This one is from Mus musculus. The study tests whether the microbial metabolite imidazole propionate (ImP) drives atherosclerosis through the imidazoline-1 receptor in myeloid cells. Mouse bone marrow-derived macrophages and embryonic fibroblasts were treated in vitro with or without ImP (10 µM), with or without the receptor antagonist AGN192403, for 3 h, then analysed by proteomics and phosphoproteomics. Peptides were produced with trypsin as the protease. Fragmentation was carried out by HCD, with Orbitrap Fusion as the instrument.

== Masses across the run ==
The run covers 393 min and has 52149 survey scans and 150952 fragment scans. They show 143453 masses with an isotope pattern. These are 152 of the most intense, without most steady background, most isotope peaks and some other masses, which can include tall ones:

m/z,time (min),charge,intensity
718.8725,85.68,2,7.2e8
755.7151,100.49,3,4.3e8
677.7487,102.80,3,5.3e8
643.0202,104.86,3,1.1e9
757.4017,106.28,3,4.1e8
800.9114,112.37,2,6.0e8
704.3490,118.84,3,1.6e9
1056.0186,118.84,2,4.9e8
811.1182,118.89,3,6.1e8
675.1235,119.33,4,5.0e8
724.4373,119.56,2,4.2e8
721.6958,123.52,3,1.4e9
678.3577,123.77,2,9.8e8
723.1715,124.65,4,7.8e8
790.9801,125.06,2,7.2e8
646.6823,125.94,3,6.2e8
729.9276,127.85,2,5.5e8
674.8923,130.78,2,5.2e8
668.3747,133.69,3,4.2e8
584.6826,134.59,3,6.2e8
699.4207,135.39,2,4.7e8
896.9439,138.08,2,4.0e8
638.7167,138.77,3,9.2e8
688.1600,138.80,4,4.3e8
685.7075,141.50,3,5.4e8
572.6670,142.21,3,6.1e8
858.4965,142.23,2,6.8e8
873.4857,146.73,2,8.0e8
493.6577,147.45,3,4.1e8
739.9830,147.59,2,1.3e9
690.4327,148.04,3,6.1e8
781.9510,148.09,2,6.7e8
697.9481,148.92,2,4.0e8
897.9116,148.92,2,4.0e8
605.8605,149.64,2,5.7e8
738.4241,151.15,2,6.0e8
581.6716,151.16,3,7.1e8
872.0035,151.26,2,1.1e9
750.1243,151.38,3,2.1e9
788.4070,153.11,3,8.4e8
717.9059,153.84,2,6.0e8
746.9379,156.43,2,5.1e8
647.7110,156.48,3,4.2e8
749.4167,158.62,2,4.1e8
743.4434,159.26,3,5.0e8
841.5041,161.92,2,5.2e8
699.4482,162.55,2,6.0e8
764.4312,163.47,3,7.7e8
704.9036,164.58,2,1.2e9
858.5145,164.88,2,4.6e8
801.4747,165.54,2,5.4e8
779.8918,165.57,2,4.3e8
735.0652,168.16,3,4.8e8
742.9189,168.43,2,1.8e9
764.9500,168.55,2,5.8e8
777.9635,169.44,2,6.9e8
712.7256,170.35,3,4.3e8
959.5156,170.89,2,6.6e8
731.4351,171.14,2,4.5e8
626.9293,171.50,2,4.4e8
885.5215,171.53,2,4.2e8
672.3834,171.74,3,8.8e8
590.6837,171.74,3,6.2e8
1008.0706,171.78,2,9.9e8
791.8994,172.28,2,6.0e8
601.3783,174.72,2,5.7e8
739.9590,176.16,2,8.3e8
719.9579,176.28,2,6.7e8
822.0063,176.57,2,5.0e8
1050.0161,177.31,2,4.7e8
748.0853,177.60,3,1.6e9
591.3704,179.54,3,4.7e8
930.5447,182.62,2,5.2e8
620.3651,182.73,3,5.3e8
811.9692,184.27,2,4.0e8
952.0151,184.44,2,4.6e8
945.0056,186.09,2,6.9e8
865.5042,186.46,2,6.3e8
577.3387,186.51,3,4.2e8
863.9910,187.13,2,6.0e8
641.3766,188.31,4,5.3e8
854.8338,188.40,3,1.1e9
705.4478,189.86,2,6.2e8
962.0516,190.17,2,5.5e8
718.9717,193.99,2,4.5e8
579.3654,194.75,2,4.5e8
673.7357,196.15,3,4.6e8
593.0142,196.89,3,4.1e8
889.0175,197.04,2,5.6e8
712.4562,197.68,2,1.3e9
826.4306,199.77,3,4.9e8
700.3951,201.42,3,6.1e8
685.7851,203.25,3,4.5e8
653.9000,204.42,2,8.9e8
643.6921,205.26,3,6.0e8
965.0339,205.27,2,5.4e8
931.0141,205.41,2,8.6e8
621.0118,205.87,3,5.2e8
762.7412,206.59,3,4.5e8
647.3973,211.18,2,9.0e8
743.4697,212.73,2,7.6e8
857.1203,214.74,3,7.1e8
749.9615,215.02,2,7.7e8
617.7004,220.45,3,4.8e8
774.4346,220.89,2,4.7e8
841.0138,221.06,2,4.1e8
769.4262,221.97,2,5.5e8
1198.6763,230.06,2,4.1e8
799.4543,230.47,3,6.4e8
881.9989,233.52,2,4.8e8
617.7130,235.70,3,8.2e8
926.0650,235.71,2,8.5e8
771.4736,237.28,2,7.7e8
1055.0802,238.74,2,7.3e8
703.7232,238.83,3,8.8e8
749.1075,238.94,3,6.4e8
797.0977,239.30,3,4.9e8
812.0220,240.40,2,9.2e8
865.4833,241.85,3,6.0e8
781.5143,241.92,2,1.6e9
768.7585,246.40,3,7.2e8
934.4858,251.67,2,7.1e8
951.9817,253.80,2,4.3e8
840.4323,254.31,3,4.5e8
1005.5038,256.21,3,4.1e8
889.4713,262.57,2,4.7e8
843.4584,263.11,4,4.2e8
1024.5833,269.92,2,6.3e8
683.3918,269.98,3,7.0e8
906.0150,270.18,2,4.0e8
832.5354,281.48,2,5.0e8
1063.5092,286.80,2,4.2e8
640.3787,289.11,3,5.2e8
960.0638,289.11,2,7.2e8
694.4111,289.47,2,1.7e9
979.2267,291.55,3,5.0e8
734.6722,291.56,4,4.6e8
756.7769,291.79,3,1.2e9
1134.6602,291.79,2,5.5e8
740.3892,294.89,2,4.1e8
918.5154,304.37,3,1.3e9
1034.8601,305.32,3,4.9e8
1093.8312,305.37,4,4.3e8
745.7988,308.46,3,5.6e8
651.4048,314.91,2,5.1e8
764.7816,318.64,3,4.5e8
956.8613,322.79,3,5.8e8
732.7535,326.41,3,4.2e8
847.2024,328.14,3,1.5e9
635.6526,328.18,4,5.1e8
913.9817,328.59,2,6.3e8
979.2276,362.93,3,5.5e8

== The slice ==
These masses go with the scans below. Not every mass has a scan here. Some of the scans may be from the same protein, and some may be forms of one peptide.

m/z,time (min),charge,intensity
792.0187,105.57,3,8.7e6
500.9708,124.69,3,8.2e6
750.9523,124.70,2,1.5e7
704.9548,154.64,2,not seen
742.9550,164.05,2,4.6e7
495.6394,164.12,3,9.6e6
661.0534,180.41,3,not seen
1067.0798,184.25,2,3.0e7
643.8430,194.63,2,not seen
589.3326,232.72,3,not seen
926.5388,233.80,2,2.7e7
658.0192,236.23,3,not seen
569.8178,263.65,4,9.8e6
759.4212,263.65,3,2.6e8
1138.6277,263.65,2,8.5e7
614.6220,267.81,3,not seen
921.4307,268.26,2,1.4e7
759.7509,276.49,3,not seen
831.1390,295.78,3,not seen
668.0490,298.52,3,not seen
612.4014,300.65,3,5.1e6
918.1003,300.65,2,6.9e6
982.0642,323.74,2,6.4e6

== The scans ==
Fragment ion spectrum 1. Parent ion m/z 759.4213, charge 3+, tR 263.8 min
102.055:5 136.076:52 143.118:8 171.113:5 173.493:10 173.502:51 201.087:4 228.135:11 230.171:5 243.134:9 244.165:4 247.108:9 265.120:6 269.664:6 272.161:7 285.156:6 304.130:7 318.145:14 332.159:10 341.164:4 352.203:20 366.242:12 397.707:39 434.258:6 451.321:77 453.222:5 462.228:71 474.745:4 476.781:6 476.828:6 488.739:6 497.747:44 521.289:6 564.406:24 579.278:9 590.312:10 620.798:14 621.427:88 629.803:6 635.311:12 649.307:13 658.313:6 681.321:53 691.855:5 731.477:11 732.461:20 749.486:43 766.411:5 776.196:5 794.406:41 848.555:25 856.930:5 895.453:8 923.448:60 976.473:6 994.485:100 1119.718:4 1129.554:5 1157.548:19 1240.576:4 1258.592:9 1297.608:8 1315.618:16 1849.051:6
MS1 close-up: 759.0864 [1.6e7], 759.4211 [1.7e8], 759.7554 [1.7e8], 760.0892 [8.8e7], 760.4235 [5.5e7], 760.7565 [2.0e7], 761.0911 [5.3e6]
Peak labels:
- 451.321: y1
- 564.406: y2
- 621.427: y3
- 749.486: y4
- 848.555: y5
- 1119.718: y8
- 434.258: b1
- 521.289: b2
- 681.321: b3
- 794.406: b4
- 923.448: b5
- 994.485: b6
- 1157.548: b7
- 1258.592: b8
- 1315.618: b9
- 731.477: y4-H2O
- 732.461: y4-NH3
- 976.473: b6-H2O
- 1240.576: b8-H2O
- 1297.608: b9-H2O
- 766.411: a4
- 895.453: a5
- 1129.554: a7
- 143.118: GI-CO internal
- 171.113: GI internal
- 201.087: EA internal
- 228.135: VQ internal
- 243.134: LE internal
- 247.108: YT-H2O internal
- 265.120: YT internal
- 272.161: TGI internal
- 285.156: VQG internal
- 102.055: immonium E
- 136.076: immonium Y
Candidates, best first: {"(tmtpro)-ESC(cam)LEAYTGIVQGLK(tmtpro)": "secure"}
Source protein: Importin subunit beta-1 (Kpnb1, P70168)

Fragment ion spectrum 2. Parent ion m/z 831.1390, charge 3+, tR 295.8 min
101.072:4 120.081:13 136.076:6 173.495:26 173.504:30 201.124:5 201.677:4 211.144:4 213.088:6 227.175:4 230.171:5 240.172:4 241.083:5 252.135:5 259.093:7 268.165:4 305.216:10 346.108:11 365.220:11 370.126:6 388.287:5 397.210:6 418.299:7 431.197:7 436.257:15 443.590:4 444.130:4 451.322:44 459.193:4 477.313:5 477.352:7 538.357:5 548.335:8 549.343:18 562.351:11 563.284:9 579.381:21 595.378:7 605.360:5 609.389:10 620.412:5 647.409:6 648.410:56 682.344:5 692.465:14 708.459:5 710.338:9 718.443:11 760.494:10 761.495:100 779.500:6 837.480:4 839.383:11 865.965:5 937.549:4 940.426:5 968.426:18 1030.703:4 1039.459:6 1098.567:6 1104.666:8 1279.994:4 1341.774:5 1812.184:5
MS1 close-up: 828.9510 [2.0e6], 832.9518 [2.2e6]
Peak labels:
- 451.322: y1
- 579.381: y2
- 692.465: y3
- 865.965: y13++
- 436.257: b1
- 549.343: b2
- 648.410: b3
- 761.495: b4
- 1341.774: b10
- 562.351: y2-NH3
- 620.412: a3
- 201.124: LS internal
- 211.144: IP internal
- 241.083: EE-H2O internal
- 252.135: PPG internal
- 259.093: EE internal
- 268.165: PGL internal
- 365.220: IPPG internal
- 101.072: immonium Q
- 305.216: cleaved tag
Candidates, best first: {"(tmtpro)-MLVIPPGLSEEEEALQK(tmtpro)": "secure"}
Source protein: Negative elongation factor E (Nelfe, P19426)

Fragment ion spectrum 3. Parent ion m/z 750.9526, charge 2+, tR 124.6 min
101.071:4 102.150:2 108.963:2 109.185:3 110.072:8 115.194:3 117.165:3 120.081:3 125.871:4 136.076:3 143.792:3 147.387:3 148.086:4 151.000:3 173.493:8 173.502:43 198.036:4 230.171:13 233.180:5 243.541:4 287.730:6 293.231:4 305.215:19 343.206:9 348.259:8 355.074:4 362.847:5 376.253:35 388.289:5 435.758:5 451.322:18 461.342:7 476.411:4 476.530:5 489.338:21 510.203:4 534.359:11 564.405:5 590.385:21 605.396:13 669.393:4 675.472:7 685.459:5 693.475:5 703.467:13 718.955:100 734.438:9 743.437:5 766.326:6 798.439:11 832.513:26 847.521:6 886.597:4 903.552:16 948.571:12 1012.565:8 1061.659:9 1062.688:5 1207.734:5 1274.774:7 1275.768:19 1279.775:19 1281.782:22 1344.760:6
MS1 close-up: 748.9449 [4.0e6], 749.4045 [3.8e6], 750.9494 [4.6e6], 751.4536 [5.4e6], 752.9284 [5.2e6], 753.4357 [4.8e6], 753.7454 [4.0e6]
Peak labels:
- 451.322: y1
- 669.393: y3
- 798.439: y4
- 1012.565: y6
- 376.253: b1
- 489.338: b2
- 590.385: b3
- 703.467: b4
- 832.513: b5
- 903.552: b6
- 534.359: y2-CH4SO
- 605.396: y3-CH4SO
- 734.438: y4-CH4SO
- 847.521: y5-CH4SO
- 948.571: y6-CH4SO
- 1061.659: y7-CH4SO
- 685.459: b4-H2O
- 348.259: a1
- 461.342: a2
- 675.472: a4
- 718.955: precursor-CH4SO++
- 305.215: cleaved tag
Candidates, best first: {"(tmtpro)-AITIEAM(ox)K(tmtpro)": "secure"}
Source protein: Importin subunit beta-1 (Kpnb1, P70168)

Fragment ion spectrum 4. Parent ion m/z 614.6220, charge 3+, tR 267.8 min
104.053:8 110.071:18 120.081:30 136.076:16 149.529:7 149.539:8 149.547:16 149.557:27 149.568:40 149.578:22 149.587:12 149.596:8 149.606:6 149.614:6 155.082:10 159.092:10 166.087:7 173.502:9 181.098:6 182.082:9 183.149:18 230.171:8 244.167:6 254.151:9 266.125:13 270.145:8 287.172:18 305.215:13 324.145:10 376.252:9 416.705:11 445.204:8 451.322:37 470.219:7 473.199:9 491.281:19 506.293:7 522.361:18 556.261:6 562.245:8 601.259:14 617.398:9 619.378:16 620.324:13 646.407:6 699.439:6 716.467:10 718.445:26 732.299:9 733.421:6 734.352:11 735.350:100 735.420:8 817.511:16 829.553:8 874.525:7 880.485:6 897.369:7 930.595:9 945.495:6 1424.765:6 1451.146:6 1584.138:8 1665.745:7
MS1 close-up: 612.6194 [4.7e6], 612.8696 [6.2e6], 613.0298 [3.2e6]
Peak labels:
- 166.087: y1
- 562.245: y4
- 897.369: y7
- 376.252: b1
- 491.281: b2
- 620.324: b3
- 735.350: b4
- 945.495: b6
- 470.219: GFHQ internal
- 473.199: MGFH internal
- 104.053: immonium M
- 110.071: immonium H
- 120.081: immonium F
- 305.215: cleaved tag
Candidates, best first: {"(tmtpro)-ADEDPIMGFHQMF": "secure"}
Source protein: Nuclear transport factor 2 (Nutf2, P61971)

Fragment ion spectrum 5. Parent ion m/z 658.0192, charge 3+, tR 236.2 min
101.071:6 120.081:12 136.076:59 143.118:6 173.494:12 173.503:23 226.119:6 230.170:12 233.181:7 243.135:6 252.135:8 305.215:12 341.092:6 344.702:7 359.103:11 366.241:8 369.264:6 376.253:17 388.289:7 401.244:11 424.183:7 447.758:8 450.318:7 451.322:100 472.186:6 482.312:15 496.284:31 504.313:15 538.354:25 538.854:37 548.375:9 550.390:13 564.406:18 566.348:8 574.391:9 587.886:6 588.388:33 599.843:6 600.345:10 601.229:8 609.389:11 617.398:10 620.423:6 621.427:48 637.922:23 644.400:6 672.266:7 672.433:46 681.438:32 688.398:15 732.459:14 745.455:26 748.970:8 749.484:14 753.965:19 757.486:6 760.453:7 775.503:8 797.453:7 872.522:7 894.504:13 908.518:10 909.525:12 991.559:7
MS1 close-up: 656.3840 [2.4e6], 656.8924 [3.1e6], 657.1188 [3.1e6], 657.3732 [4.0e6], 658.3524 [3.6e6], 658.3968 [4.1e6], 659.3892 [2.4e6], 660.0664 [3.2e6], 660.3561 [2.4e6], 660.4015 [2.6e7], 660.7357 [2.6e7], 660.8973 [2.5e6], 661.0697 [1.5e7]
Relative to scan 1, this peptide measures about 304.21 Da lighter. The peaks in common include that scan's y1, y2, y3 and y4.
Peak labels:
- 451.322: y1
- 564.406: y2
- 621.427: y3
- 749.484: y4
- 732.459: y4-NH3
- 359.103: b3-H2O
- 472.186: b4-H2O
- 601.229: b5-H2O
- 672.266: b6-H2O
- 101.071: immonium Q
- 136.076: immonium Y
- 305.215: cleaved tag
Candidates, best first: {"ESC(cam)LEAYTGIVQGLK(tmtpro)": "probable"}
Source protein: Importin subunit beta-1 (Kpnb1, P70168)

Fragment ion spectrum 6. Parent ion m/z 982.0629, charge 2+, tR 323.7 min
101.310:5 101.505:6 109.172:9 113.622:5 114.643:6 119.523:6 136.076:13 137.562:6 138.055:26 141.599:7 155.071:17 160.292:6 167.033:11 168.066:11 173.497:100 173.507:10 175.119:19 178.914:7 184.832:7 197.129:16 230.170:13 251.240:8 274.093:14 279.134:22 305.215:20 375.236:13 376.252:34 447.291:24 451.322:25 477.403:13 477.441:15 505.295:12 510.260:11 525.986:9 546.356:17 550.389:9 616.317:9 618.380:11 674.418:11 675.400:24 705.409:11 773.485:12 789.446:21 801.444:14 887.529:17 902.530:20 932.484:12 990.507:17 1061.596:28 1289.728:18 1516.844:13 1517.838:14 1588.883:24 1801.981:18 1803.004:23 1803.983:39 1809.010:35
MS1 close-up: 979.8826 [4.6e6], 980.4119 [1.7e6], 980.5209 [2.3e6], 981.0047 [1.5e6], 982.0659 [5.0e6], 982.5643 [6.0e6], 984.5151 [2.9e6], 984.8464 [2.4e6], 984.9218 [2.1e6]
Peak labels:
- 175.119: y1
- 375.236: y3
- 1061.596: y9
- 1516.844: y13
- 376.252: b1
- 447.291: b2
- 546.356: b3
- 675.400: b4
- 789.446: b5
- 902.530: b6
- 1588.883: b12
- 305.215: cleaved tag
- 1517.838: y13 13C
Candidates, best first: {"(tmtpro)-AAVENLPTFLVELSR": "secure"}
Source protein: Importin subunit beta-1 (Kpnb1, P70168)

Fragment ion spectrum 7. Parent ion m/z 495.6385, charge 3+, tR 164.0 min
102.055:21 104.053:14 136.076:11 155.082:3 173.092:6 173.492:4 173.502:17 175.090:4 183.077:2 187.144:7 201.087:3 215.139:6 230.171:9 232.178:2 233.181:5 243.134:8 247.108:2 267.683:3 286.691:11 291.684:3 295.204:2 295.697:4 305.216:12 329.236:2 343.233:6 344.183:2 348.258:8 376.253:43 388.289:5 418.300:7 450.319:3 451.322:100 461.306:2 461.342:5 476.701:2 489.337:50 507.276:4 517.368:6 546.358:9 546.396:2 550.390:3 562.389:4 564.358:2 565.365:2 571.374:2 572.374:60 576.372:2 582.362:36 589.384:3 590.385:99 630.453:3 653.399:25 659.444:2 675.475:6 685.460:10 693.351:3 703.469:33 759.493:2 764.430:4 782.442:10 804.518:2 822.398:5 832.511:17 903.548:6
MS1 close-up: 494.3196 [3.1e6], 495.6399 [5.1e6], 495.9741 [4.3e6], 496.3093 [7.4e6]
Compared with scan 3, the neutral mass is about 16.00 Da lighter. The peaks in common include that scan's b1, b2, b3, b4, b5, b6 and y1. Shifted by that mass: that scan's y3 to 653.399, y4 to 782.442.
Peak labels:
- 451.322: y1
- 582.362: y2
- 291.684: y2++
- 653.399: y3
- 782.442: y4
- 376.253: b1
- 489.337: b2
- 590.385: b3
- 703.469: b4
- 832.511: b5
- 903.548: b6
- 764.430: y4-H2O
- 572.374: b3-H2O
- 685.460: b4-H2O
- 348.258: a1
- 461.342: a2
- 562.389: a3
- 675.475: a4
- 804.518: a5
- 173.092: EA-CO internal
- 183.077: EA-H2O internal
- 187.144: IT-CO internal
- 201.087: EA internal
- 215.139: IT internal
- 243.134: IE internal
- 344.183: TIE internal
- 102.055: immonium E
- 104.053: immonium M
- 305.216: cleaved tag
Candidates, best first: {"(tmtpro)-AITIEAMK(tmtpro)": "secure"}
Source protein: Importin subunit beta-1 (Kpnb1, P70168)

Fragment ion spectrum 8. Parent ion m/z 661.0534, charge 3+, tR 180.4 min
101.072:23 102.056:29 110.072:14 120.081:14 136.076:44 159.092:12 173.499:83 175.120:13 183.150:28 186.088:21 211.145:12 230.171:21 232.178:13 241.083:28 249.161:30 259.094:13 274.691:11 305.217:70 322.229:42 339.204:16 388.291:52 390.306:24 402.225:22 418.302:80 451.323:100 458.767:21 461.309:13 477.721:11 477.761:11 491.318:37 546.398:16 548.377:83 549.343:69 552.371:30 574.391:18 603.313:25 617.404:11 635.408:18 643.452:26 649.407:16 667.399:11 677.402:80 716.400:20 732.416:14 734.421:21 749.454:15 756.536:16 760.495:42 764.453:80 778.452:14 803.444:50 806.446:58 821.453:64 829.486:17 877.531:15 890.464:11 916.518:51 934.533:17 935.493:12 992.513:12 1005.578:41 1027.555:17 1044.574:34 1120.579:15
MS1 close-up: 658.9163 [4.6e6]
Peak labels:
- 451.323: y1
- 548.377: y2
- 274.691: y2++
- 635.408: y3
- 749.454: y4
- 491.318: b2
- 677.402: b3
- 734.421: b4
- 821.453: b5
- 934.533: b6
- 1005.578: b7
- 617.404: y3-H2O
- 803.444: b5-H2O
- 649.407: a3
- 101.072: immonium Q
- 159.092: immonium W
- 305.217: cleaved tag
Candidates, best first: {"(tmtpro)-SVWGSLAVQNSPK(tmtpro)": "secure"}
Source protein: Negative elongation factor E (Nelfe, P19426)

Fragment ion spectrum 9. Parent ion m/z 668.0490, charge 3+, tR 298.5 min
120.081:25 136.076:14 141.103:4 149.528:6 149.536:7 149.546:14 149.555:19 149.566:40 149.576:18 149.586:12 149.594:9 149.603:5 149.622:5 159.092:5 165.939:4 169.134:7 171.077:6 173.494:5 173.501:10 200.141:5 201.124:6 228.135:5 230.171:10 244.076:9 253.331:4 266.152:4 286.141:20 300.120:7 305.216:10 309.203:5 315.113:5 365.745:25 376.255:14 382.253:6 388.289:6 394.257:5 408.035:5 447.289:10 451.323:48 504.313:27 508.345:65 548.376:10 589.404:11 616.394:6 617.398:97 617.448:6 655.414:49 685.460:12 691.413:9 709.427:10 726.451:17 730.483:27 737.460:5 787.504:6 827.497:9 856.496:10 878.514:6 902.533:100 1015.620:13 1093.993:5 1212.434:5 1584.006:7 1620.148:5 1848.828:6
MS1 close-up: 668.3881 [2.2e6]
Peak labels:
- 451.323: y1
- 508.345: y2
- 655.414: y3
- 726.451: y4
- 827.497: y5
- 376.255: b1
- 447.289: b2
- 504.313: b3
- 617.398: b4
- 730.483: b5
- 787.504: b6
- 902.533: b7
- 1015.620: b8
- 709.427: y4-NH3
- 589.404: a4
- 286.141: IGD internal
- 120.081: immonium F
- 305.216: cleaved tag
Candidates, best first: {"(tmtpro)-AAGLIGDLC(cam)TAFGK(tmtpro)": "secure"}
Source protein: Importin subunit beta-1 (Kpnb1, P70168)

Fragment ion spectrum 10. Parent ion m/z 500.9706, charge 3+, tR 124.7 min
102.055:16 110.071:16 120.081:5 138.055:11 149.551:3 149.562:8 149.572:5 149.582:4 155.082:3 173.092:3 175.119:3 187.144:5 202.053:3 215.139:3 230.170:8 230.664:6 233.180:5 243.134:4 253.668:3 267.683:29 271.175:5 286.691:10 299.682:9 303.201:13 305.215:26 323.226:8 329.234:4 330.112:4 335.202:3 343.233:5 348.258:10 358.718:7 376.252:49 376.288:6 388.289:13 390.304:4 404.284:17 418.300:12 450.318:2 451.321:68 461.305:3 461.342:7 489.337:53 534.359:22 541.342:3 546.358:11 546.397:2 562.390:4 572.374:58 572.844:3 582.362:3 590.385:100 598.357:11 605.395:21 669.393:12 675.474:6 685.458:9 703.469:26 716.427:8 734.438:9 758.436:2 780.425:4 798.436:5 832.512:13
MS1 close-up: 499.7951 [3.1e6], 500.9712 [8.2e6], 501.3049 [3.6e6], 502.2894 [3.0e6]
The same neutral mass as scan 3, at another charge and at about the same time. The peaks in common include scan 3's b1, b2, b3, b4, b5, y1, y3 and y4.
Peak labels:
- 451.321: y1
- 598.357: y2
- 299.682: y2++
- 669.393: y3
- 335.202: y3++
- 798.436: y4
- 376.252: b1
- 489.337: b2
- 590.385: b3
- 703.469: b4
- 832.512: b5
- 534.359: y2-CH4SO
- 267.683: y2-CH4SO++
- 605.395: y3-CH4SO
- 303.201: y3-CH4SO++
- 734.438: y4-CH4SO
- 780.425: y4-H2O
- 572.374: b3-H2O
- 685.458: b4-H2O
- 348.258: a1
- 461.342: a2
- 562.390: a3
- 675.474: a4
- 187.144: IT-CO internal
- 215.139: IT internal
- 243.134: IE internal
- 102.055: immonium E
- 305.215: cleaved tag
Candidates, best first: {"(tmtpro)-AITIEAM(ox)K(tmtpro)": "secure"}
Source protein: Importin subunit beta-1 (Kpnb1, P70168)

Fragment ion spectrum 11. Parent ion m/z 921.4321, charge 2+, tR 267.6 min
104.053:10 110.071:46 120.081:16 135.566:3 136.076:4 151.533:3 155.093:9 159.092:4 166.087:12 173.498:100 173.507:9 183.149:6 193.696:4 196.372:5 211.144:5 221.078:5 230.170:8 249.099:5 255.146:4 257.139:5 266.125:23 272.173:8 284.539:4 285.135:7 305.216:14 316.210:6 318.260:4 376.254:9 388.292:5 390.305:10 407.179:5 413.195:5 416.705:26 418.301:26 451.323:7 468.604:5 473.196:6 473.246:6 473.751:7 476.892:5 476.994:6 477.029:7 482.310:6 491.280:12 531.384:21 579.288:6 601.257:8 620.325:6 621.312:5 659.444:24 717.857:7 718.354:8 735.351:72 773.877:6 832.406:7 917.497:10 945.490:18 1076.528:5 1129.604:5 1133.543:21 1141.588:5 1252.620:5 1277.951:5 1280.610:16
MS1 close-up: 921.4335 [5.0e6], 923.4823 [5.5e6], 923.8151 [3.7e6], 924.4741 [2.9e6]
Same neutral mass as scan 4, at another charge and at about the same time. Shared peaks include scan 4's b1, b2, b3, b4, b6 and y1.
Peak labels:
- 166.087: y1
- 376.254: b1
- 491.280: b2
- 620.325: b3
- 735.351: b4
- 832.406: b5
- 945.490: b6
- 1076.528: b7
- 1133.543: b8
- 1280.610: b9
- 407.179: y3-H2O
- 917.497: a6
- 1252.620: a9
- 413.195: FHQ internal
- 473.196: MGFH internal
- 104.053: immonium M
- 110.071: immonium H
- 120.081: immonium F
- 305.216: cleaved tag
Candidates, best first: {"(tmtpro)-ADEDPIMGFHQMF": "secure"}
Source protein: Nuclear transport factor 2 (Nutf2, P61971)

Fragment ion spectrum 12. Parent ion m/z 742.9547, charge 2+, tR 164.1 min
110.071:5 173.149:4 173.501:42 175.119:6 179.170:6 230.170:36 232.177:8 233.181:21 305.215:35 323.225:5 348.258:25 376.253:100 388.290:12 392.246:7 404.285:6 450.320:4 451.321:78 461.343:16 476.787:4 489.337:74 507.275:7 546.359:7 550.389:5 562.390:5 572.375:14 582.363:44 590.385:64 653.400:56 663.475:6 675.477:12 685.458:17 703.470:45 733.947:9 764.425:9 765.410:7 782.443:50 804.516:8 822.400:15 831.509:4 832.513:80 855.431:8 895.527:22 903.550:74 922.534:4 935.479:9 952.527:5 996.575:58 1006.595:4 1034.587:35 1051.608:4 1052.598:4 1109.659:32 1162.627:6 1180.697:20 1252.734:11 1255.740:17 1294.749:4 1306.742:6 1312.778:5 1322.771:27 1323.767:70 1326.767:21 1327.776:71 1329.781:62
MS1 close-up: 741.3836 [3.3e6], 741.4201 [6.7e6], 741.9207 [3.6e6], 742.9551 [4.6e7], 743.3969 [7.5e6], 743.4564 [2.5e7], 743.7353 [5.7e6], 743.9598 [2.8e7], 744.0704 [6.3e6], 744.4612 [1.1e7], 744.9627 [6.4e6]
Same neutral mass as scan 7, at another charge and at about the same time. Shared peaks include scan 7's b3, b4, b5, b6, y1, y2, y3 and y4.
Peak labels:
- 451.321: y1
- 582.363: y2
- 653.400: y3
- 782.443: y4
- 895.527: y5
- 996.575: y6
- 1109.659: y7
- 376.253: b1
- 489.337: b2
- 590.385: b3
- 703.470: b4
- 832.513: b5
- 903.550: b6
- 1034.587: b7
- 764.425: y4-H2O
- 765.410: y4-NH3
- 572.375: b3-H2O
- 685.458: b4-H2O
- 348.258: a1
- 461.343: a2
- 562.390: a3
- 675.477: a4
- 804.516: a5
- 1006.595: a7
- 733.947: precursor-H2O++
- 305.215: cleaved tag
Candidates, best first: {"(tmtpro)-AITIEAMK(tmtpro)": "secure"}
Source protein: Importin subunit beta-1 (Kpnb1, P70168)

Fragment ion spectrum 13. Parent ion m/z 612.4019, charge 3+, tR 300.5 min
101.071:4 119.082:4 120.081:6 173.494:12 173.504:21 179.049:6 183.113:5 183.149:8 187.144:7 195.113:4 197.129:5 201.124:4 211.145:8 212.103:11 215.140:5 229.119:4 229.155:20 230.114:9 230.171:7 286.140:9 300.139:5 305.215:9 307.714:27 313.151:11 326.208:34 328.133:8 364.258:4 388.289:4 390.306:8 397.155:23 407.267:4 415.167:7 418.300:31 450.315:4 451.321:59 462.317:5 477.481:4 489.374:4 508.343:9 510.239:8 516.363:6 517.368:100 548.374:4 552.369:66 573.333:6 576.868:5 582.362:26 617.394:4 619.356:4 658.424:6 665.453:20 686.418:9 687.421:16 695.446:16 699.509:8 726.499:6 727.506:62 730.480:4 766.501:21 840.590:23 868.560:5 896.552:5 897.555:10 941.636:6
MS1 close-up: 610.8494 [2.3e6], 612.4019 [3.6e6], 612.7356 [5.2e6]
Peak labels:
- 451.321: y1
- 552.369: y2
- 665.453: y3
- 766.501: y4
- 418.300: b1
- 517.368: b2
- 727.506: b4
- 840.590: b5
- 941.636: b6
- 390.306: a1
- 489.374: a2
- 699.509: a4
- 183.149: PI-CO internal
- 187.144: LT-CO internal
- 197.129: VP internal
- 211.145: PI internal
- 212.103: TQ-H2O internal
- 215.140: LT internal
- 230.114: TQ internal
- 101.071: immonium Q
- 305.215: cleaved tag
Candidates, best first: {"(tmtpro)-LVPILTQTLTK(tmtpro)": "secure"}
Source protein: Importin subunit beta-1 (Kpnb1, P70168)

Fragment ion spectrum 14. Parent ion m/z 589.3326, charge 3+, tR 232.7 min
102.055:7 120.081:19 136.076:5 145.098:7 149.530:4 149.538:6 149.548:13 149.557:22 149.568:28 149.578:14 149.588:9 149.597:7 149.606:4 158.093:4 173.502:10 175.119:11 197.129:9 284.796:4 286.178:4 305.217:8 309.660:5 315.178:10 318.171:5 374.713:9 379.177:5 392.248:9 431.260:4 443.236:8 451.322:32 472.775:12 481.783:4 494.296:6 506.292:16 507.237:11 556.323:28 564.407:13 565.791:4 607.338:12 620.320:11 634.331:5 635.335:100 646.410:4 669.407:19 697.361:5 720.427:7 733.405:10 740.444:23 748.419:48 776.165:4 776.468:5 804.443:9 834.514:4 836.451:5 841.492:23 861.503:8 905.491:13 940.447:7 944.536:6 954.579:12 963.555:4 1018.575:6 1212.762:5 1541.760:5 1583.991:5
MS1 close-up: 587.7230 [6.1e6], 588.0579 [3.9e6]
Peak labels:
- 175.119: y1
- 379.177: y3
- 507.237: y4
- 620.320: y5
- 733.405: y6
- 804.443: y7
- 905.491: y8
- 1018.575: y9
- 392.248: b1
- 506.292: b2
- 635.335: b3
- 748.419: b4
- 861.503: b5
- 158.093: y1-NH3
- 315.178: y3-CH4SO
- 443.236: y4-CH4SO
- 556.323: y5-CH4SO
- 669.407: y6-CH4SO
- 740.444: y7-CH4SO
- 841.492: y8-CH4SO
- 954.579: y9-CH4SO
- 944.536: b6-H2O
- 607.338: a3
- 720.427: a4
- 286.178: LTA internal
- 102.055: immonium E
- 305.217: cleaved tag
Candidates, best first: {"(tmtpro)-SNEILTAIIQGM(ox)R": "secure"}
Source protein: Importin subunit beta-1 (Kpnb1, P70168)

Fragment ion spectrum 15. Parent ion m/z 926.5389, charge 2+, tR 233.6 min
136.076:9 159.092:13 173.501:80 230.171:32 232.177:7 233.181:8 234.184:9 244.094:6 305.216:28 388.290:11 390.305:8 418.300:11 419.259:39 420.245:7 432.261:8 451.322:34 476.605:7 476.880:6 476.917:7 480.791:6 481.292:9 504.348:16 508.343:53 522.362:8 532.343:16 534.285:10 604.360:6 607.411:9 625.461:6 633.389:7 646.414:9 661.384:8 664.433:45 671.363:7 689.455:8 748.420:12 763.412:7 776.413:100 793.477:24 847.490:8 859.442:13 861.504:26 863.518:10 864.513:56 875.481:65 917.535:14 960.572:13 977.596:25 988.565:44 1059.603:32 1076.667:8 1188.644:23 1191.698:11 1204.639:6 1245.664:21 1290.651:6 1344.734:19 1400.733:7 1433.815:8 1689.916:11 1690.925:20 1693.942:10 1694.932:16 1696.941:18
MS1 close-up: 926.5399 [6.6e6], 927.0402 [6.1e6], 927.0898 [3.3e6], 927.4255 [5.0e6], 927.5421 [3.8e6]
Peak labels:
- 451.322: y1
- 508.343: y2
- 664.433: y3
- 1433.815: y10
- 419.259: b1
- 1188.644: b8
- 1344.734: b9
- 917.535: precursor-H2O++
- 159.092: immonium W
- 305.216: cleaved tag
Candidates, best first: {"(tmtpro)-NGTPSWQLRGK(tmtpro)": "uncertain"}
Source protein: Capping protein, Arp2/3 and myosin-I linker protein 2 (Carmil2, Q3V3V9), if the peptide is right

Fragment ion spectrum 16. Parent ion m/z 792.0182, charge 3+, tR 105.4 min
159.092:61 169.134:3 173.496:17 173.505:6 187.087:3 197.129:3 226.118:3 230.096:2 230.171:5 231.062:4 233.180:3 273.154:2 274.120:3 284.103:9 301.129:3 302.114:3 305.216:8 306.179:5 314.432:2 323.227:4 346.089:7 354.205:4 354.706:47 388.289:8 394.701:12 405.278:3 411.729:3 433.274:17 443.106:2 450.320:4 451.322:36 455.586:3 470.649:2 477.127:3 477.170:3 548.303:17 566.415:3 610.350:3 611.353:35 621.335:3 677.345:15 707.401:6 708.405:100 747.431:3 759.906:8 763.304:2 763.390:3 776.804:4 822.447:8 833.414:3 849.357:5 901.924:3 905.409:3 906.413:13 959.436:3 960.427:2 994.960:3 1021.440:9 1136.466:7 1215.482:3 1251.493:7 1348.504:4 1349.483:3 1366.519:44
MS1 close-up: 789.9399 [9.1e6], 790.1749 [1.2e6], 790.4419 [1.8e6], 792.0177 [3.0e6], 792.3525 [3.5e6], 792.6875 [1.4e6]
Peak labels:
- 451.322: y1
- 611.353: y2
- 306.179: y2++
- 708.405: y3
- 354.706: y3++
- 822.447: y4
- 411.729: y4++
- 849.357: y11++
- 433.274: b1
- 548.303: b2
- 677.345: b3
- 906.413: b5
- 1021.440: b6
- 1136.466: b7
- 1251.493: b8
- 1366.519: b9
- 1348.504: b9-H2O
- 1349.483: b9-NH3
- 405.278: a1
- 231.062: DD internal
- 274.120: DW-CO internal
- 301.129: WN internal
- 302.114: DW internal
- 346.089: DDD internal
- 159.092: immonium W
- 305.216: cleaved tag
Candidates, best first: {"(tmtpro)-QDENDDDDDWNPC(cam)K(tmtpro)": "secure"}
Source protein: Importin subunit beta-1 (Kpnb1, P70168)

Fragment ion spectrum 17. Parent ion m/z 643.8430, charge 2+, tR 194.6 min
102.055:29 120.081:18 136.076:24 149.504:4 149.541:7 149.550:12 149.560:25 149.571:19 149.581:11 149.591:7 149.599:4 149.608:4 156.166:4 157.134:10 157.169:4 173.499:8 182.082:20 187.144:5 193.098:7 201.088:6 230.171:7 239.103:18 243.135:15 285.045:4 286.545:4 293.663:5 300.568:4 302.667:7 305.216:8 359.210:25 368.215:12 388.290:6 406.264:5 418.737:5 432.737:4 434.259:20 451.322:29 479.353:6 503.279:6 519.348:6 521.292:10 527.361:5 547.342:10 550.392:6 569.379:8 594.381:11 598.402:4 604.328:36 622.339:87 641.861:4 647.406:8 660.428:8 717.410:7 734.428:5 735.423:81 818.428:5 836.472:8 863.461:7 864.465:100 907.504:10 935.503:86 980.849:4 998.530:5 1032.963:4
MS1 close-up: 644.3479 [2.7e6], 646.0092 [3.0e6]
Peak labels:
- 182.082: y1
- 239.103: y2
- 434.259: b1
- 521.292: b2
- 622.339: b3
- 735.423: b4
- 864.465: b5
- 935.503: b6
- 503.279: b2-H2O
- 604.328: b3-H2O
- 717.410: b4-H2O
- 406.264: a1
- 836.472: a5
- 907.504: a6
- 201.088: EA internal
- 243.135: LE internal
- 102.055: immonium E
- 136.076: immonium Y
- 305.216: cleaved tag
Candidates, best first: {"(tmtpro)-ESTLEAIGY": "secure"}
Source protein: Importin subunit beta-1 (Kpnb1, P70168)

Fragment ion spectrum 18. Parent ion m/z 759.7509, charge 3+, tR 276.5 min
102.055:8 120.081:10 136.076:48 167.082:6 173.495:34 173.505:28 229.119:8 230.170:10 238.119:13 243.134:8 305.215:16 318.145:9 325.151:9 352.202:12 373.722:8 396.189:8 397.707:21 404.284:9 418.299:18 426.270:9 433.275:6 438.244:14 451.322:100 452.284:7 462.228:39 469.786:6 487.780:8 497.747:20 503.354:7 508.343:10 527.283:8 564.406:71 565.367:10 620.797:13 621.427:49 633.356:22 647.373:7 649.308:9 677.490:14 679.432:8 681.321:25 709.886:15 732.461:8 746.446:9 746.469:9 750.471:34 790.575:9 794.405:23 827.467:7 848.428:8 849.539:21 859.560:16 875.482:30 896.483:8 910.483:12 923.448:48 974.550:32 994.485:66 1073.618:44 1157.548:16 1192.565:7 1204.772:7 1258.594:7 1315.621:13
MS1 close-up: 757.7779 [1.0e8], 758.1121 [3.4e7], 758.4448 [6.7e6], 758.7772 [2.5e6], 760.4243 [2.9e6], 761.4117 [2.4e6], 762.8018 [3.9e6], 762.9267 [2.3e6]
Relative to scan 1, the neutral mass is about 0.99 Da heavier. Shared peaks include scan 1's b5, b6, b7, b8, b9, y1, y2 and y3. Moved by the same mass: that scan's y4 to 750.471, y5 to 849.539.
Peak labels:
- 451.322: y1
- 564.406: y2
- 621.427: y3
- 750.471: y4
- 849.539: y5
- 681.321: b3
- 794.405: b4
- 923.448: b5
- 994.485: b6
- 1157.548: b7
- 1258.594: b8
- 1315.621: b9
- 732.461: y4-H2O
- 229.119: VQ(deam) internal
- 243.134: LE internal
- 102.055: immonium E
- 136.076: immonium Y
- 305.215: cleaved tag
Candidates, best first: {"(tmtpro)-ESC(cam)LEAYTGIVQ(deam)GLK(tmtpro)": "secure"}
Source protein: Importin subunit beta-1 (Kpnb1, P70168)

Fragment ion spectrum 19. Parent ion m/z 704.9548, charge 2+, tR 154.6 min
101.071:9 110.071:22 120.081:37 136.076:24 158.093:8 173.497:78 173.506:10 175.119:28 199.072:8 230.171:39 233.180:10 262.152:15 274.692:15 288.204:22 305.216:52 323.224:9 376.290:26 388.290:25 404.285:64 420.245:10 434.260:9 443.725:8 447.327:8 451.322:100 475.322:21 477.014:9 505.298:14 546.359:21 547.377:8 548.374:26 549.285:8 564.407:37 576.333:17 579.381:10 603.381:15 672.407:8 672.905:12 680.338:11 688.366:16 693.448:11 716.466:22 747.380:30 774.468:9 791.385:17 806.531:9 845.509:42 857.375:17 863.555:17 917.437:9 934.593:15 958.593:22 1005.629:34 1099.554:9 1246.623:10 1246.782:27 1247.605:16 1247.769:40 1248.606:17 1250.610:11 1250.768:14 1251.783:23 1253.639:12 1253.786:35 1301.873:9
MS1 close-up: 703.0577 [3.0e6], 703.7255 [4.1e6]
Peak labels:
- 451.322: y1
- 564.407: y2
- 693.448: y3
- 806.531: y4
- 863.555: y5
- 934.593: y6
- 1005.629: y7
- 404.285: b1
- 475.322: b2
- 546.359: b3
- 603.381: b4
- 716.466: b5
- 845.509: b6
- 958.593: b7
- 547.377: y2-NH3
- 376.290: a1
- 447.327: a2
- 305.216: cleaved tag
Candidates, best first: {"(tmtpro)-VAAGLQ(deam)IK(tmtpro)": "secure"}
Source protein: Importin subunit beta-1 (Kpnb1, P70168)

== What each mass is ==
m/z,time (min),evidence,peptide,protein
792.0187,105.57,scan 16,(tmtpro)-QDENDDDDDWNPC(cam)K(tmtpro),Kpnb1
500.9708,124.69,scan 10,(tmtpro)-AITIEAM(ox)K(tmtpro),Kpnb1
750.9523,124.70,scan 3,(tmtpro)-AITIEAM(ox)K(tmtpro),Kpnb1
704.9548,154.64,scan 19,(tmtpro)-VAAGLQ(deam)IK(tmtpro),Kpnb1
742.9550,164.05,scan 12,(tmtpro)-AITIEAMK(tmtpro),Kpnb1
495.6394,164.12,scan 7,(tmtpro)-AITIEAMK(tmtpro),Kpnb1
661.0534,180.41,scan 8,(tmtpro)-SVWGSLAVQNSPK(tmtpro),Nelfe
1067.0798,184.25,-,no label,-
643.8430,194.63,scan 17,(tmtpro)-ESTLEAIGY,Kpnb1
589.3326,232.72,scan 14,(tmtpro)-SNEILTAIIQGM(ox)R,Kpnb1
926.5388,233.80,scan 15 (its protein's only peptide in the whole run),(tmtpro)-NGTPSWQLRGK(tmtpro) (only a guess),"Carmil2, if the peptide is right (rests on one peptide)"
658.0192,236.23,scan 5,ESC(cam)LEAYTGIVQGLK(tmtpro),Kpnb1
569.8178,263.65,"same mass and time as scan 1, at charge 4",(tmtpro)-ESC(cam)LEAYTGIVQGLK(tmtpro),Kpnb1
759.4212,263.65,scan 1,(tmtpro)-ESC(cam)LEAYTGIVQGLK(tmtpro),Kpnb1
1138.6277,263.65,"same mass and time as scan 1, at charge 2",(tmtpro)-ESC(cam)LEAYTGIVQGLK(tmtpro),Kpnb1
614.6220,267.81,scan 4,(tmtpro)-ADEDPIMGFHQMF,Nutf2
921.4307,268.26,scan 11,(tmtpro)-ADEDPIMGFHQMF,Nutf2
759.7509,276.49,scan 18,(tmtpro)-ESC(cam)LEAYTGIVQ(deam)GLK(tmtpro),Kpnb1
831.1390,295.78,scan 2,(tmtpro)-MLVIPPGLSEEEEALQK(tmtpro),Nelfe
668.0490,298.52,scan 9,(tmtpro)-AAGLIGDLC(cam)TAFGK(tmtpro),Kpnb1
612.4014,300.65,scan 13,(tmtpro)-LVPILTQTLTK(tmtpro),Kpnb1
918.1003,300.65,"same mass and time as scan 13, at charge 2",(tmtpro)-LVPILTQTLTK(tmtpro),Kpnb1
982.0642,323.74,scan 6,(tmtpro)-AAVENLPTFLVELSR,Kpnb1

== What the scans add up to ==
- Scans 1, 3, 5, 6, 7, 9, 10, 12, 13, 14, 16, 17, 18 and 19: 9 peptides of Importin subunit beta-1 (Kpnb1, P70168). These scans cover residues 28-42, 55-62, 148-156, 170-182, 262-269, 322-346, 763-777 and 818-831 of its 876 residues.
- Scans 2 and 8: 2 peptides of Negative elongation factor E (Nelfe, P19426). These scans cover residues 1-17 and 347-359 of its 375 residues.